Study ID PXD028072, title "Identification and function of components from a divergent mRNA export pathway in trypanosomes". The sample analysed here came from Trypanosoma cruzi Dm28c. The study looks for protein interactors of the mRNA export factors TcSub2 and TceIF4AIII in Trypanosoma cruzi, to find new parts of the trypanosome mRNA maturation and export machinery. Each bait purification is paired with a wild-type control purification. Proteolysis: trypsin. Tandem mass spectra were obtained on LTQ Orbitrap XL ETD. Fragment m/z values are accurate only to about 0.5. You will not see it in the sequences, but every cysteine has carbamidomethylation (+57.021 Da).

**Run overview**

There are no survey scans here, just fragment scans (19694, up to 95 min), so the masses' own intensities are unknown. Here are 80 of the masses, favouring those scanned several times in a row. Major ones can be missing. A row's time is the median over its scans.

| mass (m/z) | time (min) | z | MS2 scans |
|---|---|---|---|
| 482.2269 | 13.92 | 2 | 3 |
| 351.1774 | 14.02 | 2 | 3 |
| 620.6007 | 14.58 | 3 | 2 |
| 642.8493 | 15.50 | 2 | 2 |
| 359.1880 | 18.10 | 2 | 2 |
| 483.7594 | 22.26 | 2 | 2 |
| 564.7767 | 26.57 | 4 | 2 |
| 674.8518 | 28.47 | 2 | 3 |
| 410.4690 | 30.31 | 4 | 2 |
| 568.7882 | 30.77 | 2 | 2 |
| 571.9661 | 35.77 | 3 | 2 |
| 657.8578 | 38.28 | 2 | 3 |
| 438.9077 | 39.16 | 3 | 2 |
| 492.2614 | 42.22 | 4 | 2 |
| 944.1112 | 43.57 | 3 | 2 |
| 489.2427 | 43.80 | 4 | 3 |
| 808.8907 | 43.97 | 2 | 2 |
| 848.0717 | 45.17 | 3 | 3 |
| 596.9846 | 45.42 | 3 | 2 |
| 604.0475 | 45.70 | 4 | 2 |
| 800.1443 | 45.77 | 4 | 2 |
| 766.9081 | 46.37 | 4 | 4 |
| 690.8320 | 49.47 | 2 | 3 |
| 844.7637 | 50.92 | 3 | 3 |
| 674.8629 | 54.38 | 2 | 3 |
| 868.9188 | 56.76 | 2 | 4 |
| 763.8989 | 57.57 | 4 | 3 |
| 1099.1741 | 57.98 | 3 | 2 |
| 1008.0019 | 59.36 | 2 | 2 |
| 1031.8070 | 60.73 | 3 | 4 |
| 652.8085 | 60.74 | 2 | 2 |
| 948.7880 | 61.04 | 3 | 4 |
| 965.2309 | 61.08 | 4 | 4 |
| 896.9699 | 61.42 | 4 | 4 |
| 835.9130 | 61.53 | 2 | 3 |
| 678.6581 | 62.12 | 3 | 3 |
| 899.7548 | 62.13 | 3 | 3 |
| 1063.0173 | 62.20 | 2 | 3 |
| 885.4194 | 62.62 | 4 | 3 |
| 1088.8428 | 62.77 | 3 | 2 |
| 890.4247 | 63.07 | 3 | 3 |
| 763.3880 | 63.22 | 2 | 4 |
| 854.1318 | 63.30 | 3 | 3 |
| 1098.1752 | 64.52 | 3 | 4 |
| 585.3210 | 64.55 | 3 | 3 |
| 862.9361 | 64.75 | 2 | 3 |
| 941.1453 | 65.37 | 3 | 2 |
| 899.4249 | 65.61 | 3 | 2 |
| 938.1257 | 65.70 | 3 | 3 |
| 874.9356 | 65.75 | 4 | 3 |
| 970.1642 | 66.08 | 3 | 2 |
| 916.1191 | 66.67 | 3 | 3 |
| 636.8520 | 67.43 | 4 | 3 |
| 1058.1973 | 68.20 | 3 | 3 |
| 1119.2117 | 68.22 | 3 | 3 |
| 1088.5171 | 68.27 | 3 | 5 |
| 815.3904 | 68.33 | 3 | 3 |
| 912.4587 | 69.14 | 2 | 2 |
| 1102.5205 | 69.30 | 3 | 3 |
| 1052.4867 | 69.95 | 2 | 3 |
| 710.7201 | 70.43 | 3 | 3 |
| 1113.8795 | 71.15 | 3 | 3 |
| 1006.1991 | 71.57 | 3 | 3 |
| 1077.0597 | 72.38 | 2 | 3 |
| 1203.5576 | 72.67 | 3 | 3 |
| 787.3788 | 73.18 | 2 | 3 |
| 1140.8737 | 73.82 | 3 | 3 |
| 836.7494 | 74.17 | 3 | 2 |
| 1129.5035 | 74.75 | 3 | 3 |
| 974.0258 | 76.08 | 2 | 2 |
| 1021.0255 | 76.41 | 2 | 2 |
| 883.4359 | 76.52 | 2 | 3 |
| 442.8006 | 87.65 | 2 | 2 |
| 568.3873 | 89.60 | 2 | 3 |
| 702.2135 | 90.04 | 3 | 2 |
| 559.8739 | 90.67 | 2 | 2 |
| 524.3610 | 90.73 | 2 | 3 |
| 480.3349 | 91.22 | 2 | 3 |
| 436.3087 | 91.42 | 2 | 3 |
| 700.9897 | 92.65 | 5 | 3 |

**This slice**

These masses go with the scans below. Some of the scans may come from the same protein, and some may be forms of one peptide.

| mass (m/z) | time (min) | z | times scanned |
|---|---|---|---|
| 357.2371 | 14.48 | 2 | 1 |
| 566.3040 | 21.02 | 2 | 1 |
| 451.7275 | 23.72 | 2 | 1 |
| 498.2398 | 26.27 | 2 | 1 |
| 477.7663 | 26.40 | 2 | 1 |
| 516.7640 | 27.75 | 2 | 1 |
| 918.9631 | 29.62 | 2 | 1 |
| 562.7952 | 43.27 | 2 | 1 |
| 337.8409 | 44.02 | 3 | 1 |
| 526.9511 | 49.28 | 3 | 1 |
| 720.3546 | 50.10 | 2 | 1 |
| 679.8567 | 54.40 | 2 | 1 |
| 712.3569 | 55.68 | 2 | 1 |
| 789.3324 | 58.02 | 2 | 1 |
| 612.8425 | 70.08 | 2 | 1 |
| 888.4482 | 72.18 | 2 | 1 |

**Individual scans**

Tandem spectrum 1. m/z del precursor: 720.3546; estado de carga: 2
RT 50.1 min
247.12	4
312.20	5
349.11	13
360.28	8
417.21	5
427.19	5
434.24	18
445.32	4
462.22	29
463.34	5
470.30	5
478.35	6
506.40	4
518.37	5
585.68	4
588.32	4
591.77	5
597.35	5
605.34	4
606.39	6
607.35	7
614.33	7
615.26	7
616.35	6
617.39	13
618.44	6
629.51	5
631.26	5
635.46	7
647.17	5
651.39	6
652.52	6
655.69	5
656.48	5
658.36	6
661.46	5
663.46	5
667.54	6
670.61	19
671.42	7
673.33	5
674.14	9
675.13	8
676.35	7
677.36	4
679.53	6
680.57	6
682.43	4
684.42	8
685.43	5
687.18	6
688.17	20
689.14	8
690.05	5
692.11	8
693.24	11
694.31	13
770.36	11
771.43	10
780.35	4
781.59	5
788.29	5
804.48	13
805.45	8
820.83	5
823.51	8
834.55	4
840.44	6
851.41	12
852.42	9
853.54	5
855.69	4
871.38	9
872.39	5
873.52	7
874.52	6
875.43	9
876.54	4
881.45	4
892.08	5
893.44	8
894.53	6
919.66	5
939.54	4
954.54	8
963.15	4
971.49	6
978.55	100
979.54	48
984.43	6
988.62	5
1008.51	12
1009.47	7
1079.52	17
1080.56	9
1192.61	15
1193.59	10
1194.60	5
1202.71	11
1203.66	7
Peak assignments:
617.39 y5
780.35 y6
881.45 y7
978.55 y8
349.11 b3
462.22 b4
823.51 b7
445.32 b4-NH3
434.24 a4
463.34 b4 M+1
618.44 y5 M+1
979.54 y8 M+1
Call: SM[Oxidation]NIPTYPMLTR
Estimated confidence: almost certain, 99%
Not ruled out: -
From: Letm1 RBD domain-containing protein (TCDM_04206, V5DIA8)

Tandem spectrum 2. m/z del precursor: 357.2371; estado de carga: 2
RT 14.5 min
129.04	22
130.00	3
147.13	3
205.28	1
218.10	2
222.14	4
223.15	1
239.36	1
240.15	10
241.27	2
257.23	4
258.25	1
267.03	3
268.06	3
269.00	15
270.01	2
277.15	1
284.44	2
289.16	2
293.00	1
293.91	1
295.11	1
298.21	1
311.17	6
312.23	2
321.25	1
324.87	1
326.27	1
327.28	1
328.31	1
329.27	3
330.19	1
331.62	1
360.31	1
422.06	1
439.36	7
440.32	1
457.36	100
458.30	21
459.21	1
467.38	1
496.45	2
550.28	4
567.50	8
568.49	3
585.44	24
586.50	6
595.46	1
Peak assignments:
147.13 y1
218.10 y2
457.36 y5
585.44 y6
257.23 b2
567.50 b6
129.04 y1-H2O
439.36 y5-H2O
240.15 b2-NH3
550.28 b6-NH3
458.30 y5 M+1
586.50 y6 M+1
Call: KKPAAAK
Estimated confidence: almost certain, 99%
Not ruled out: -
From: Histone H1.M6.2 (P40274)

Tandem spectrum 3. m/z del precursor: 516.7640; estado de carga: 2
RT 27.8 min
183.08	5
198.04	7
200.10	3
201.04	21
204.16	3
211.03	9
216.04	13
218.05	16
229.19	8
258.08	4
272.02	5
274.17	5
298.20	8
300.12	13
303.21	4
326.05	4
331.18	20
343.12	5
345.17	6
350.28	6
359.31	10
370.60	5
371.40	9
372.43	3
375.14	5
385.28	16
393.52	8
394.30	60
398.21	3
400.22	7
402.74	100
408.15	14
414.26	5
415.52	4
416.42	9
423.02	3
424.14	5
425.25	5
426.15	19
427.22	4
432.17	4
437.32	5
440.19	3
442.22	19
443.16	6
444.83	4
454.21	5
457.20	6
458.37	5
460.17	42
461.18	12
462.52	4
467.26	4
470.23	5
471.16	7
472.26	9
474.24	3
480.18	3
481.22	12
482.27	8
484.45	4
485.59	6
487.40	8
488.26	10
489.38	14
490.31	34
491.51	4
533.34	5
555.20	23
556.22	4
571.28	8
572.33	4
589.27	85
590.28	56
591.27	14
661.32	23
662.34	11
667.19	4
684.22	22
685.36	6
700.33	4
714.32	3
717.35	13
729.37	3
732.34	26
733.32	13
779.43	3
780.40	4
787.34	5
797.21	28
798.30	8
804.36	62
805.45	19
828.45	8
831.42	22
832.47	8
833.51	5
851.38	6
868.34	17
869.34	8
Peak assignments:
218.05 y2
331.18 y3
460.17 y4
589.27 y5
717.35 y6
359.31 y6 2+
804.36 y7
402.74 y7 2+
229.19 b2
200.10 y2-H2O
442.22 y4-H2O
571.28 y5-H2O
700.33 y6-NH3
211.03 b2-H2O
426.15 b4-H2O
555.20 b5-H2O
684.22 b6-H2O
868.34 b8-H2O
201.04 a2 or y2-NH3
461.18 y4 M+1
685.36 b6-H2O M+1
805.45 y7 M+1
Call: EVSQEEIAK
Estimated confidence: almost certain, 99%
Not ruled out: -
From: Letm1 RBD domain-containing protein (TCDM_04206, V5DIA8)

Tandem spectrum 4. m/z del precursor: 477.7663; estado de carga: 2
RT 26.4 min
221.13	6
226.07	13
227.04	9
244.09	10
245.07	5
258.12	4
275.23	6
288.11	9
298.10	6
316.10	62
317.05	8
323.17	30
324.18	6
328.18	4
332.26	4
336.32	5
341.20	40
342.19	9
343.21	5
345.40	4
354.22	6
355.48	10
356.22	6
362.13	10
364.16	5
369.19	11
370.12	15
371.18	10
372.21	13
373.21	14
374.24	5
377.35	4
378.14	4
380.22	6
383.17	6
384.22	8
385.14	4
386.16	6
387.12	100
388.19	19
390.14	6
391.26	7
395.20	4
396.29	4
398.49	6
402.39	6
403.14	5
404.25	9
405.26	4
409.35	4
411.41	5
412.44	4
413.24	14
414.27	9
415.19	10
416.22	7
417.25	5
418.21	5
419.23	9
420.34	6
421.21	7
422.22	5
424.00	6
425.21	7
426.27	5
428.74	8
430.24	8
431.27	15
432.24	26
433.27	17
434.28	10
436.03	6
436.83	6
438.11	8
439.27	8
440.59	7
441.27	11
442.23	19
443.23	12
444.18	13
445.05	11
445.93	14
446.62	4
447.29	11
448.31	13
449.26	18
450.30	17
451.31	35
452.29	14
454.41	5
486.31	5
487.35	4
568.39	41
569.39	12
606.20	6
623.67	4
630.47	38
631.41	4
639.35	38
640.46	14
Peak assignments:
275.23 y2
372.21 y3
568.39 y5
639.35 y6
413.24 y8 2+
316.10 b3
387.12 b4
298.10 b3-H2O
288.11 a3
388.19 b4 M+1
569.39 y5 M+1
640.46 y6 M+1
Call: [Acetyl]-SDAAVPPKK
Estimated confidence: almost certain, 99%
Not ruled out: -
From: Histone H1.M6.2 (P40274)

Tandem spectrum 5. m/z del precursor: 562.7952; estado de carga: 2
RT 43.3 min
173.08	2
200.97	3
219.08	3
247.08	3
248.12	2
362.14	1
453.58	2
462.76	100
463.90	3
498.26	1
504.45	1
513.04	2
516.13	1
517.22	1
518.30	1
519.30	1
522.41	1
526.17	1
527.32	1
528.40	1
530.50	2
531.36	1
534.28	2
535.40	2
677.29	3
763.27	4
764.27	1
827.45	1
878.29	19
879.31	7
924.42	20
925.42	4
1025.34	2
Peak assignments:
924.42 y8
462.76 y8 2+
200.97 b2
925.42 y8 M+1
Call: SIPSYLTDTK
Estimated confidence: almost certain, 99%
Not ruled out: -
From: Letm1 RBD domain-containing protein (TCDM_04206, V5DIA8)

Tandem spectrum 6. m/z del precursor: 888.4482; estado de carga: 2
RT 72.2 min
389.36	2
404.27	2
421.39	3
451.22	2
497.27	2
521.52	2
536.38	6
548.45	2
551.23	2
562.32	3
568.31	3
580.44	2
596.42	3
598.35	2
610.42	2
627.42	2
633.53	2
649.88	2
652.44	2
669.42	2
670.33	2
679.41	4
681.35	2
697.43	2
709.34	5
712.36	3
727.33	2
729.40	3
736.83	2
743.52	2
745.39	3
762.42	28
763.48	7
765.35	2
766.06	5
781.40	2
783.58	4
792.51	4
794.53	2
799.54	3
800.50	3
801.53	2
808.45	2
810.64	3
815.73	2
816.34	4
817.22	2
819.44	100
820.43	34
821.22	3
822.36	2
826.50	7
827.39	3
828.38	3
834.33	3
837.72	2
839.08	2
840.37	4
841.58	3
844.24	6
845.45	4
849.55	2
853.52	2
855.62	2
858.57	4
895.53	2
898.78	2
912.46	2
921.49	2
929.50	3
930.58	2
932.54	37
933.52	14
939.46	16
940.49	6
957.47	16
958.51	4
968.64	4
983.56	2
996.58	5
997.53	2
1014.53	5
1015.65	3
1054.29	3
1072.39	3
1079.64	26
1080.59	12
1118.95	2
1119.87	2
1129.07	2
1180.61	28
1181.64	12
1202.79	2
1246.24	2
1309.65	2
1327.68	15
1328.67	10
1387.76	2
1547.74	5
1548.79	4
Peak assignments:
389.36 y3
536.38 y4
762.42 y6
819.44 y7
932.54 y8
1079.64 y9
1180.61 y10
1327.68 y11
1547.74 y13
596.42 b5
697.43 b6
957.47 b8
1014.53 b9
745.39 y6-NH3
1309.65 y11-H2O
679.41 b6-H2O
939.46 b8-H2O
996.58 b9-H2O
568.31 a5
929.50 a8
763.48 y6 M+1
820.43 y7 M+1
933.52 y8 M+1
940.49 b8-H2O M+1
958.51 b8 M+1
997.53 b9-H2O M+1
1015.65 b9 M+1
1080.59 y9 M+1
1181.64 y10 M+1
1328.67 y11 M+1
1548.79 y13 M+1
Call: VEGYFTFLGPEFLEK
Estimated confidence: almost certain, 99%
Not ruled out: -
From: Letm1 RBD domain-containing protein (TCDM_04206, V5DIA8)

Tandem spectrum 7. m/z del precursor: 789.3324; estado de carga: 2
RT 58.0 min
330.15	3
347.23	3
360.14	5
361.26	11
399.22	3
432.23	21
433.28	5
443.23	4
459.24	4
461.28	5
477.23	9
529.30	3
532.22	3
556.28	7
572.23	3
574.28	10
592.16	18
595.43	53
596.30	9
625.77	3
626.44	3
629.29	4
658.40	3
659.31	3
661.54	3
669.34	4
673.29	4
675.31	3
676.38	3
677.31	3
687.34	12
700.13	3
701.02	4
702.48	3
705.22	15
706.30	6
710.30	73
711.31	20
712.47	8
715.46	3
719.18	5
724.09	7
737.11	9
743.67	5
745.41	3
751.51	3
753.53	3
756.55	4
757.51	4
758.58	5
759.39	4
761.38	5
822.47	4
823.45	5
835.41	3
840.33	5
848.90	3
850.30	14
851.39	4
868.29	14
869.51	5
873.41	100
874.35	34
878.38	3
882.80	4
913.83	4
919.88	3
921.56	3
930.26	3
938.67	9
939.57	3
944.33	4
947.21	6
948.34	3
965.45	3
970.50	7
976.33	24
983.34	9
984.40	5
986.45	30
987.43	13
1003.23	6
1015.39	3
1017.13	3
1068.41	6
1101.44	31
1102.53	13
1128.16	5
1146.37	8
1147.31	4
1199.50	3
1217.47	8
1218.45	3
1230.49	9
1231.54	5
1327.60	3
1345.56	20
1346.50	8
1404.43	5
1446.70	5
Peak assignments:
361.26 y2
432.23 y3
595.43 y4
710.30 y5
873.41 y6
986.45 y7
1101.44 y8
1230.49 y9
1345.56 y10
477.23 b4
592.16 b5
705.22 b6
868.29 b7
983.34 b8
1146.37 b9
1217.47 b10
1327.60 y10-H2O
330.15 b3-H2O
574.28 b5-H2O
687.34 b6-H2O
850.30 b7-H2O
1199.50 b10-H2O
677.31 a6
840.33 a7
433.28 y3 M+1
596.30 y4 M+1
706.30 b6 M+1
711.31 y5 M+1
851.39 b7-H2O M+1
874.35 y6 M+1
984.40 b8 M+1
987.43 y7 M+1
1102.53 y8 M+1
1147.31 b9 M+1
1218.45 b10 M+1
1231.54 y9 M+1
1346.50 y10 M+1
Call: MTDEDLYDYAWR
Estimated confidence: almost certain, 99%
Not ruled out: -
From: Letm1 RBD domain-containing protein (TCDM_04206, V5DIA8)

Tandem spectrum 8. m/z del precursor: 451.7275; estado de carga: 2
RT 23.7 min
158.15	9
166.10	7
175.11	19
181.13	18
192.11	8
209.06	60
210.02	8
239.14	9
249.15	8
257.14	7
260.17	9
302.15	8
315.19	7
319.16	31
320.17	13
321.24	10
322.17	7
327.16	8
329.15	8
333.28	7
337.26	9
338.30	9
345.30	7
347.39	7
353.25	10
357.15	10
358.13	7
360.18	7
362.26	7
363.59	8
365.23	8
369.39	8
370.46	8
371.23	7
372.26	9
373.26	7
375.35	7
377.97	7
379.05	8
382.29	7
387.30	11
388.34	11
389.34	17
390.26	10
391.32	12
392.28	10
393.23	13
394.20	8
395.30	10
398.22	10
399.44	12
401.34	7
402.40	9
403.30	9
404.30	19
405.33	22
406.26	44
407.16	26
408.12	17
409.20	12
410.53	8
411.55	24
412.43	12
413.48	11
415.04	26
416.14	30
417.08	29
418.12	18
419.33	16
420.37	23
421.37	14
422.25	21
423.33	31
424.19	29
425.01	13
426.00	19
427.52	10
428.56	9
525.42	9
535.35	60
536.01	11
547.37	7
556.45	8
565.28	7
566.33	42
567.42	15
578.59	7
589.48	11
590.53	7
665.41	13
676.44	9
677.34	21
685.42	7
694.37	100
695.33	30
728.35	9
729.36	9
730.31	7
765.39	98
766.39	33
Peak assignments:
175.11 y1
338.30 y2
566.33 y4
694.37 y5
765.39 y6
209.06 b2
337.26 b3
565.28 b5
728.35 b6
677.34 y5-NH3
319.16 b3-H2O
181.13 a2
567.42 y4 M+1
695.33 y5 M+1
766.39 y6 M+1
Call: HAQDLYR
Estimated confidence: about even, 55%
Not ruled out: -
From: Letm1 RBD domain-containing protein (TCDM_04206, V5DIA8), if the peptide is right

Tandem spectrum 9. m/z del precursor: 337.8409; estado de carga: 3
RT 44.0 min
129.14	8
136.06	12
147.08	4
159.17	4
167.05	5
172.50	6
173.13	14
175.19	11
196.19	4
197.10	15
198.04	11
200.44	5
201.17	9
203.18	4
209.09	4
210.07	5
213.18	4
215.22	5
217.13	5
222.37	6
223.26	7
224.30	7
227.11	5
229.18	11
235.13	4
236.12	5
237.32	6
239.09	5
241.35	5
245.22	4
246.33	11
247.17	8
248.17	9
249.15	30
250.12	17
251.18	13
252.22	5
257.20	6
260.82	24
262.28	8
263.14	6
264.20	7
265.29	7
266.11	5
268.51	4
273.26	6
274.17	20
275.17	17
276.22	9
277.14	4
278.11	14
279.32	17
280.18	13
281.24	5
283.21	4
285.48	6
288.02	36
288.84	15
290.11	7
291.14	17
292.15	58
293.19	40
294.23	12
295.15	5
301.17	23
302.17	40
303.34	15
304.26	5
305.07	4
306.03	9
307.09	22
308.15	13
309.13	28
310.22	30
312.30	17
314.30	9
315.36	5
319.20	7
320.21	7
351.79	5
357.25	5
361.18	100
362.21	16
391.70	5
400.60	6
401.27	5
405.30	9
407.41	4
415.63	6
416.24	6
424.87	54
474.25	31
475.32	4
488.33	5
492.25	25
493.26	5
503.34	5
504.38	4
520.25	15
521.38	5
Peak assignments:
175.19 y1
361.18 y2
492.25 y3
424.87 y6 2+
292.15 b2
405.30 b3
520.25 b4
260.82 b4 2+
474.25 y3-H2O
274.17 b2-H2O
136.06 imm. Y
159.17 imm. W
362.21 y2 M+1
475.32 y3-H2O M+1
493.26 y3 M+1
521.38 b4 M+1
Call: YKLDMWR
Estimated confidence: highly likely, 95%
Not ruled out: -
From: Letm1 RBD domain-containing protein (TCDM_04206, V5DIA8)

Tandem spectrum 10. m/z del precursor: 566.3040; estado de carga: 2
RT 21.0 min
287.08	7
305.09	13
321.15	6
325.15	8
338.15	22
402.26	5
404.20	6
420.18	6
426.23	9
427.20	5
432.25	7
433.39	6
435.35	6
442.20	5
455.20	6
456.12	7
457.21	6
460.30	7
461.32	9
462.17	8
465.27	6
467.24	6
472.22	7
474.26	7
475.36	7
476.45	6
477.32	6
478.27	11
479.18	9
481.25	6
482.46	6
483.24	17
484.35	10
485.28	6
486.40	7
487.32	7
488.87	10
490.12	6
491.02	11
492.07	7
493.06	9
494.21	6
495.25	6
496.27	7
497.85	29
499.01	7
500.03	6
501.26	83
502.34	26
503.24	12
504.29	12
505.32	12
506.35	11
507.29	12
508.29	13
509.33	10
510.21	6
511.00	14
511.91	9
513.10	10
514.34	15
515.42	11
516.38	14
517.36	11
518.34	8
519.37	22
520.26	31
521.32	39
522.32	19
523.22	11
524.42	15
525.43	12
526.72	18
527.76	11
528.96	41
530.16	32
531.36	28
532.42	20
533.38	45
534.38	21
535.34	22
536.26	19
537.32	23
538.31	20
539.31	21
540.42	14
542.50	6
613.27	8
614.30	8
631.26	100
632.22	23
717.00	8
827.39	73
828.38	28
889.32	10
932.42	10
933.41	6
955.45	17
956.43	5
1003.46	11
Peak assignments:
305.09 y3
404.20 y4
501.26 y5
932.42 y10
1003.46 y11
516.38 b6
631.26 b7
827.39 b9
955.45 b10
528.96 b11 2+
287.08 y3-H2O
483.24 y5-H2O
613.27 b7-H2O
614.30 b7-NH3
502.34 y5 M+1
632.22 b7 M+1
828.38 b9 M+1
933.41 y10 M+1
956.43 b10 M+1
Call: KAASSADPVKTG
Estimated confidence: almost certain, 99%
Not ruled out: -
From: Letm1 RBD domain-containing protein (TCDM_04206, V5DIA8)

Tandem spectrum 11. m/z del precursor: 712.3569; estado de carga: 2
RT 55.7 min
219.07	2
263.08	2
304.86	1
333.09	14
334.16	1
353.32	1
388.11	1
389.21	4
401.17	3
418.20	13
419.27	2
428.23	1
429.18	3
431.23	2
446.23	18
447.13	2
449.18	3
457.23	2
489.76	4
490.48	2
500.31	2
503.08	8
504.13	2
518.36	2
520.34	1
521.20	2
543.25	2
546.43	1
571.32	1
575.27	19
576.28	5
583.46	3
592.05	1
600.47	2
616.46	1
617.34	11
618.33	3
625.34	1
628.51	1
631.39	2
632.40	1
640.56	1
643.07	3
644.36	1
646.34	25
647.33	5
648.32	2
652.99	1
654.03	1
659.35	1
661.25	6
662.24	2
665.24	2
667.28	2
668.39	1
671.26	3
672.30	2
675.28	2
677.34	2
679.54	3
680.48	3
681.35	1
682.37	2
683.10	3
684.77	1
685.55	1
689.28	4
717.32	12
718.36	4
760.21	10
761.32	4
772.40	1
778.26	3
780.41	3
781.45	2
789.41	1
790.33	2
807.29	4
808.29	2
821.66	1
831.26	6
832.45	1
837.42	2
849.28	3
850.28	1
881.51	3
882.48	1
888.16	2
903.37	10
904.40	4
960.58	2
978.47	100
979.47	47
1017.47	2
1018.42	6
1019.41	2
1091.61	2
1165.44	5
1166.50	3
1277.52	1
Relative to scan 1, this peptide measures about 16.00 Da lighter. Recurring here: that scan's y5, y6, y7 and y8. Moved by the same mass: scan 1's b3 to 333.09, b4 to 446.23, b7 to 807.29.
Peak assignments:
389.21 y3
617.34 y5
780.41 y6
881.51 y7
978.47 y8
489.76 y8 2+
333.09 b3
446.23 b4
807.29 b7
904.40 b8
429.18 b4-NH3
1018.42 b9-NH3
418.20 a4
447.13 b4 M+1
618.33 y5 M+1
781.45 y6 M+1
808.29 b7 M+1
882.48 y7 M+1
979.47 y8 M+1
1019.41 b9-NH3 M+1
Call: SMNIPTYPMLTR
Estimated confidence: almost certain, 99%
Not ruled out: -
From: Letm1 RBD domain-containing protein (TCDM_04206, V5DIA8)

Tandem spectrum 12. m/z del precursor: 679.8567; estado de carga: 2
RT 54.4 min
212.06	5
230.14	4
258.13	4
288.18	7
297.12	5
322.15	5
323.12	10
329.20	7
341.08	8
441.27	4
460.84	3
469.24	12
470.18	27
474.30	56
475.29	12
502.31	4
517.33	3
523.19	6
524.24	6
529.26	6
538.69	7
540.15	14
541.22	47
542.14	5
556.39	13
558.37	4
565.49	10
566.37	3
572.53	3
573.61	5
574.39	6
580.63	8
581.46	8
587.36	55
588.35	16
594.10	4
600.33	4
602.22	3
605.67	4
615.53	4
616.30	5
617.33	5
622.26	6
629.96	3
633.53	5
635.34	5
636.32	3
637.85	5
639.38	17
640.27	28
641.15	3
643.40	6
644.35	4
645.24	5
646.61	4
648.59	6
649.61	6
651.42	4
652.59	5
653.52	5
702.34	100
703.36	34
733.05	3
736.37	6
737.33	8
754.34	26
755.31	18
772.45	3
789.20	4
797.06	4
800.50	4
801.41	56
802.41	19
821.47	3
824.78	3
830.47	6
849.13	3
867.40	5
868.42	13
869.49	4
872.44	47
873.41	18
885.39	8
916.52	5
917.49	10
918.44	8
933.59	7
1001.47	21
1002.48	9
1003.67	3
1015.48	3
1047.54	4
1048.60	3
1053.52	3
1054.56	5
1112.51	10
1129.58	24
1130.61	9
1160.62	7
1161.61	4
Peak assignments:
288.18 y2
474.30 y3
587.36 y4
702.34 y5
801.41 y6
872.44 y7
1001.47 y8
1129.58 y9
565.49 y9 2+
230.14 b2
772.45 b7
885.39 b8
1112.51 y9-NH3
556.39 y9-H2O 2+
212.06 b2-H2O
341.08 b3-NH3
469.24 b4-H2O
470.18 b4-NH3
540.15 b5-H2O
541.22 b5-NH3
640.27 b6-NH3
754.34 b7-H2O
867.40 b8-H2O
868.42 b8-NH3
1053.52 b9-H2O
475.29 y3 M+1
542.14 b5-NH3 M+1
588.35 y4 M+1
641.15 b6-NH3 M+1
703.36 y5 M+1
802.41 y6 M+1
869.49 b8-NH3 M+1
873.41 y7 M+1
1002.48 y8 M+1
1130.61 y9 M+1
Call: QTQEAVDIWLR
Estimated confidence: almost certain, 99%
Not ruled out: -
From: Letm1 RBD domain-containing protein (TCDM_04206, V5DIA8)

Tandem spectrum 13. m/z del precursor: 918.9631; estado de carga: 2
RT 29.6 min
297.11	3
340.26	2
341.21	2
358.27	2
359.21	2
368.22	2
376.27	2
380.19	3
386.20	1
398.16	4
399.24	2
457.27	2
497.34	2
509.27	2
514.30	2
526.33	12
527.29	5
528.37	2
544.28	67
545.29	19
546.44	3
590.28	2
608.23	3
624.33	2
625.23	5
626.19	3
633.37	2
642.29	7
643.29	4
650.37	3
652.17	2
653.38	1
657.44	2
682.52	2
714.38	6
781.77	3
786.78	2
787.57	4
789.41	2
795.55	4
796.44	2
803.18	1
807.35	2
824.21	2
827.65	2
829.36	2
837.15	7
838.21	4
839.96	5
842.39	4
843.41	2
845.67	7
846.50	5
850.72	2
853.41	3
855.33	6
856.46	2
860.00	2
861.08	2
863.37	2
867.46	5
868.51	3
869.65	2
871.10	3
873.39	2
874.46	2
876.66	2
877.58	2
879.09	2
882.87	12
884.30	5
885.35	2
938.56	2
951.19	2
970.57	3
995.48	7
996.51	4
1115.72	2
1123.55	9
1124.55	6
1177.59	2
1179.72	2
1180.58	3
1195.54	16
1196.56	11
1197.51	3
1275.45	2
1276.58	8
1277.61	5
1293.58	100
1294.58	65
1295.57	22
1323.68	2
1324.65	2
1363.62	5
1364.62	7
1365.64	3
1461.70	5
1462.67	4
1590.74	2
Peak assignments:
544.28 y5
657.44 y6
714.38 y7
842.39 y8
970.57 y9
1195.54 y11
642.29 b5
867.46 b7
995.48 b8
1123.55 b9
1180.58 b10
1293.58 b11
1461.70 b13
526.33 y5-H2O
1177.59 y11-H2O
624.33 b5-H2O
625.23 b5-NH3
1276.58 b11-NH3
545.29 y5 M+1
643.29 b5 M+1
843.41 y8 M+1
868.51 b7 M+1
996.51 b8 M+1
1124.55 b9 M+1
1196.56 y11 M+1
1277.61 b11-NH3 M+1
1294.58 b11 M+1
1462.67 b13 M+1
Call: KQEQQPQQQGIPAQTQ
Estimated confidence: almost certain, 99%
Not ruled out: -
From: a variant or close relative of CCCH zinc-finger 2 (A8W341)

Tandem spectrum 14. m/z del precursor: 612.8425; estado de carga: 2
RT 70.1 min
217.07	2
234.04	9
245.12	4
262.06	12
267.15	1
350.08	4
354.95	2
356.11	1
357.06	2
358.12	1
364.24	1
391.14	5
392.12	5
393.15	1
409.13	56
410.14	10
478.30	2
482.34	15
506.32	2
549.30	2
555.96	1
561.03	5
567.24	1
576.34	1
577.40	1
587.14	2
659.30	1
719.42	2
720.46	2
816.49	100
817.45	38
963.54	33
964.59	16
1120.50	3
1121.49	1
Peak assignments:
478.30 y4
816.49 y8
963.54 y9
482.34 y9 2+
262.06 b2
409.13 b3
245.12 b2-NH3
391.14 b3-H2O
234.04 a2
410.14 b3 M+1
817.45 y8 M+1
964.59 y9 M+1
Call: NFFPGLALFAK
Estimated confidence: almost certain, 99%
Not ruled out: -
From: Letm1 RBD domain-containing protein (TCDM_04206, V5DIA8)

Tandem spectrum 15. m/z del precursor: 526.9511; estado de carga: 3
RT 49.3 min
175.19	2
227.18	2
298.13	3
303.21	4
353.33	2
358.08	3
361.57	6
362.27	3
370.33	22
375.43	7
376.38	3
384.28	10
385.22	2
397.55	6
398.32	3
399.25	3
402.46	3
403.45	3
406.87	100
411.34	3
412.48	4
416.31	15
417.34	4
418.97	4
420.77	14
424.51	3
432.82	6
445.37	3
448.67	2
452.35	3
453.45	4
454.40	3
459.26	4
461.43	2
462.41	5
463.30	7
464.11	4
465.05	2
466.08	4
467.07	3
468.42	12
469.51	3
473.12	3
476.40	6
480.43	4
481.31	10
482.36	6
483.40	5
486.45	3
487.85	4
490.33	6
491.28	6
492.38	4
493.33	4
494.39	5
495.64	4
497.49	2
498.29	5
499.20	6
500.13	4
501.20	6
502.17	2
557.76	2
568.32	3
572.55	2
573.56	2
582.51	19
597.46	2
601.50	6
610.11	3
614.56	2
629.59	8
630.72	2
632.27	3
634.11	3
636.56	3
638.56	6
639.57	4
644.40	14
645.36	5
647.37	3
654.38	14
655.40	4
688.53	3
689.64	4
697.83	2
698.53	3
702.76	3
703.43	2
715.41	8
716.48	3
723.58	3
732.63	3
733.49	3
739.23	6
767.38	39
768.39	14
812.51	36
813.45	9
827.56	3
Peak assignments:
303.21 y2
416.31 y3
644.40 y5
715.41 y6
812.51 y7
406.87 y7 2+
654.38 b5
767.38 b6
384.28 b6 2+
468.42 b8 2+
582.51 b10 2+
417.34 y3 M+1
645.36 y5 M+1
655.40 b5 M+1
716.48 y6 M+1
768.39 b6 M+1
813.45 y7 M+1
Call: TTHWQIPAEVLQR
Estimated confidence: almost certain, 99%
Not ruled out: -
From: CCCH zinc-finger 2 (A8W341)

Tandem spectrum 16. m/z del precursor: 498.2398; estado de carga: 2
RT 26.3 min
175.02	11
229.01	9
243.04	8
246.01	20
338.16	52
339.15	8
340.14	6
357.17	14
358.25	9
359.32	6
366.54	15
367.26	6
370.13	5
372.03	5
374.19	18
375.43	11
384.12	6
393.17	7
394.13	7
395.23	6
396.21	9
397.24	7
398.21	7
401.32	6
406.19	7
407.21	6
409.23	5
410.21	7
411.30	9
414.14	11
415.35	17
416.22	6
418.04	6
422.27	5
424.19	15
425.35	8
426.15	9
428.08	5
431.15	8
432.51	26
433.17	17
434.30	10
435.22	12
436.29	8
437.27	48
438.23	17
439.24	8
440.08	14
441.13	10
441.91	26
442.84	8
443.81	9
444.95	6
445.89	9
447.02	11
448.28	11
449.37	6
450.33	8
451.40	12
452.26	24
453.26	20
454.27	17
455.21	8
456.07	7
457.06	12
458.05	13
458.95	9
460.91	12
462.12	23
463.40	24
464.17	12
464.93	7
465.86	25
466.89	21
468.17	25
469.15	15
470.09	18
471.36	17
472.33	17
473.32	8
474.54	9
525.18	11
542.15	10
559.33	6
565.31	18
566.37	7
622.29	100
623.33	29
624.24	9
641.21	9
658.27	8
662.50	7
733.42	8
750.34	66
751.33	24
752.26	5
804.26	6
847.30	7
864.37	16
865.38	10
Peak assignments:
175.02 y1
338.16 y2
437.27 y3
565.31 y4
622.29 y5
750.34 y6
864.37 y7
246.01 b2
374.19 b3
431.15 b4
559.33 b5
658.27 b6
733.42 y6-NH3
229.01 b2-NH3
357.17 b3-NH3
414.14 b4-NH3
542.15 b5-NH3
641.21 b6-NH3
804.26 b7-NH3
438.23 y3 M+1
566.37 y4 M+1
623.33 y5 M+1
751.33 y6 M+1
865.38 y7 M+1
Call: MNQGQVYR
Estimated confidence: almost certain, 99%
Not ruled out: -
From: CCCH zinc-finger 2 (A8W341)

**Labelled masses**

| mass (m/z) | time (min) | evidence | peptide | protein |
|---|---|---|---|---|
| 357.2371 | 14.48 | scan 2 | KKPAAAK | Histone H1.M6.2 (P40274) |
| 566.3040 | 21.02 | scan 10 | KAASSADPVKTG | Letm1 RBD domain-containing protein (V5DIA8) |
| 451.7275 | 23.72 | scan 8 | HAQDLYR (uncertain) | Letm1 RBD domain-containing protein (V5DIA8), if the peptide is right |
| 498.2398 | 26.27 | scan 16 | MNQGQVYR | CCCH zinc-finger 2 (A8W341) |
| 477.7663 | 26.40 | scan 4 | [Acetyl]-SDAAVPPKK | Histone H1.M6.2 (P40274) |
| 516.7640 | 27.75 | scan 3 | EVSQEEIAK | Letm1 RBD domain-containing protein (V5DIA8) |
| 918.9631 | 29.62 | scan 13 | KQEQQPQQQGIPAQTQ | a variant or close relative of CCCH zinc-finger 2 (A8W341) |
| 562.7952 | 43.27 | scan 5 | SIPSYLTDTK | Letm1 RBD domain-containing protein (V5DIA8) |
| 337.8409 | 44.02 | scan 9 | YKLDMWR | Letm1 RBD domain-containing protein (V5DIA8) |
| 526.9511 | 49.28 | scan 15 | TTHWQIPAEVLQR | CCCH zinc-finger 2 (A8W341) |
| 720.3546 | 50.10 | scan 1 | SM[Oxidation]NIPTYPMLTR | Letm1 RBD domain-containing protein (V5DIA8) |
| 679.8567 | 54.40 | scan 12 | QTQEAVDIWLR | Letm1 RBD domain-containing protein (V5DIA8) |
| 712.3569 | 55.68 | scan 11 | SMNIPTYPMLTR | Letm1 RBD domain-containing protein (V5DIA8) |
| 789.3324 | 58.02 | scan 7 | MTDEDLYDYAWR | Letm1 RBD domain-containing protein (V5DIA8) |
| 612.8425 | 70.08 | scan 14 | NFFPGLALFAK | Letm1 RBD domain-containing protein (V5DIA8) |
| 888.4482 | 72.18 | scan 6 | VEGYFTFLGPEFLEK | Letm1 RBD domain-containing protein (V5DIA8) |

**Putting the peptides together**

- Scans 1, 3, 5, 6, 7, 9, 10, 11, 12 and 14: 9 peptides of Letm1 RBD domain-containing protein (TCDM_04206, V5DIA8). These scans cover residues 14-35, 79-87, 91-97, 151-160, 221-232, 262-273, 292-306 and 384-395 of its 395 residues. Scan 8 may belong here too.
- Scans 2 and 4: 2 peptides of Histone H1.M6.2 (P40274). These scans cover residues 2-10 and 65-71 of its 90 residues.
- Scans 13, 15 and 16: 3 peptides of CCCH zinc-finger 2 (A8W341) or of its close relatives.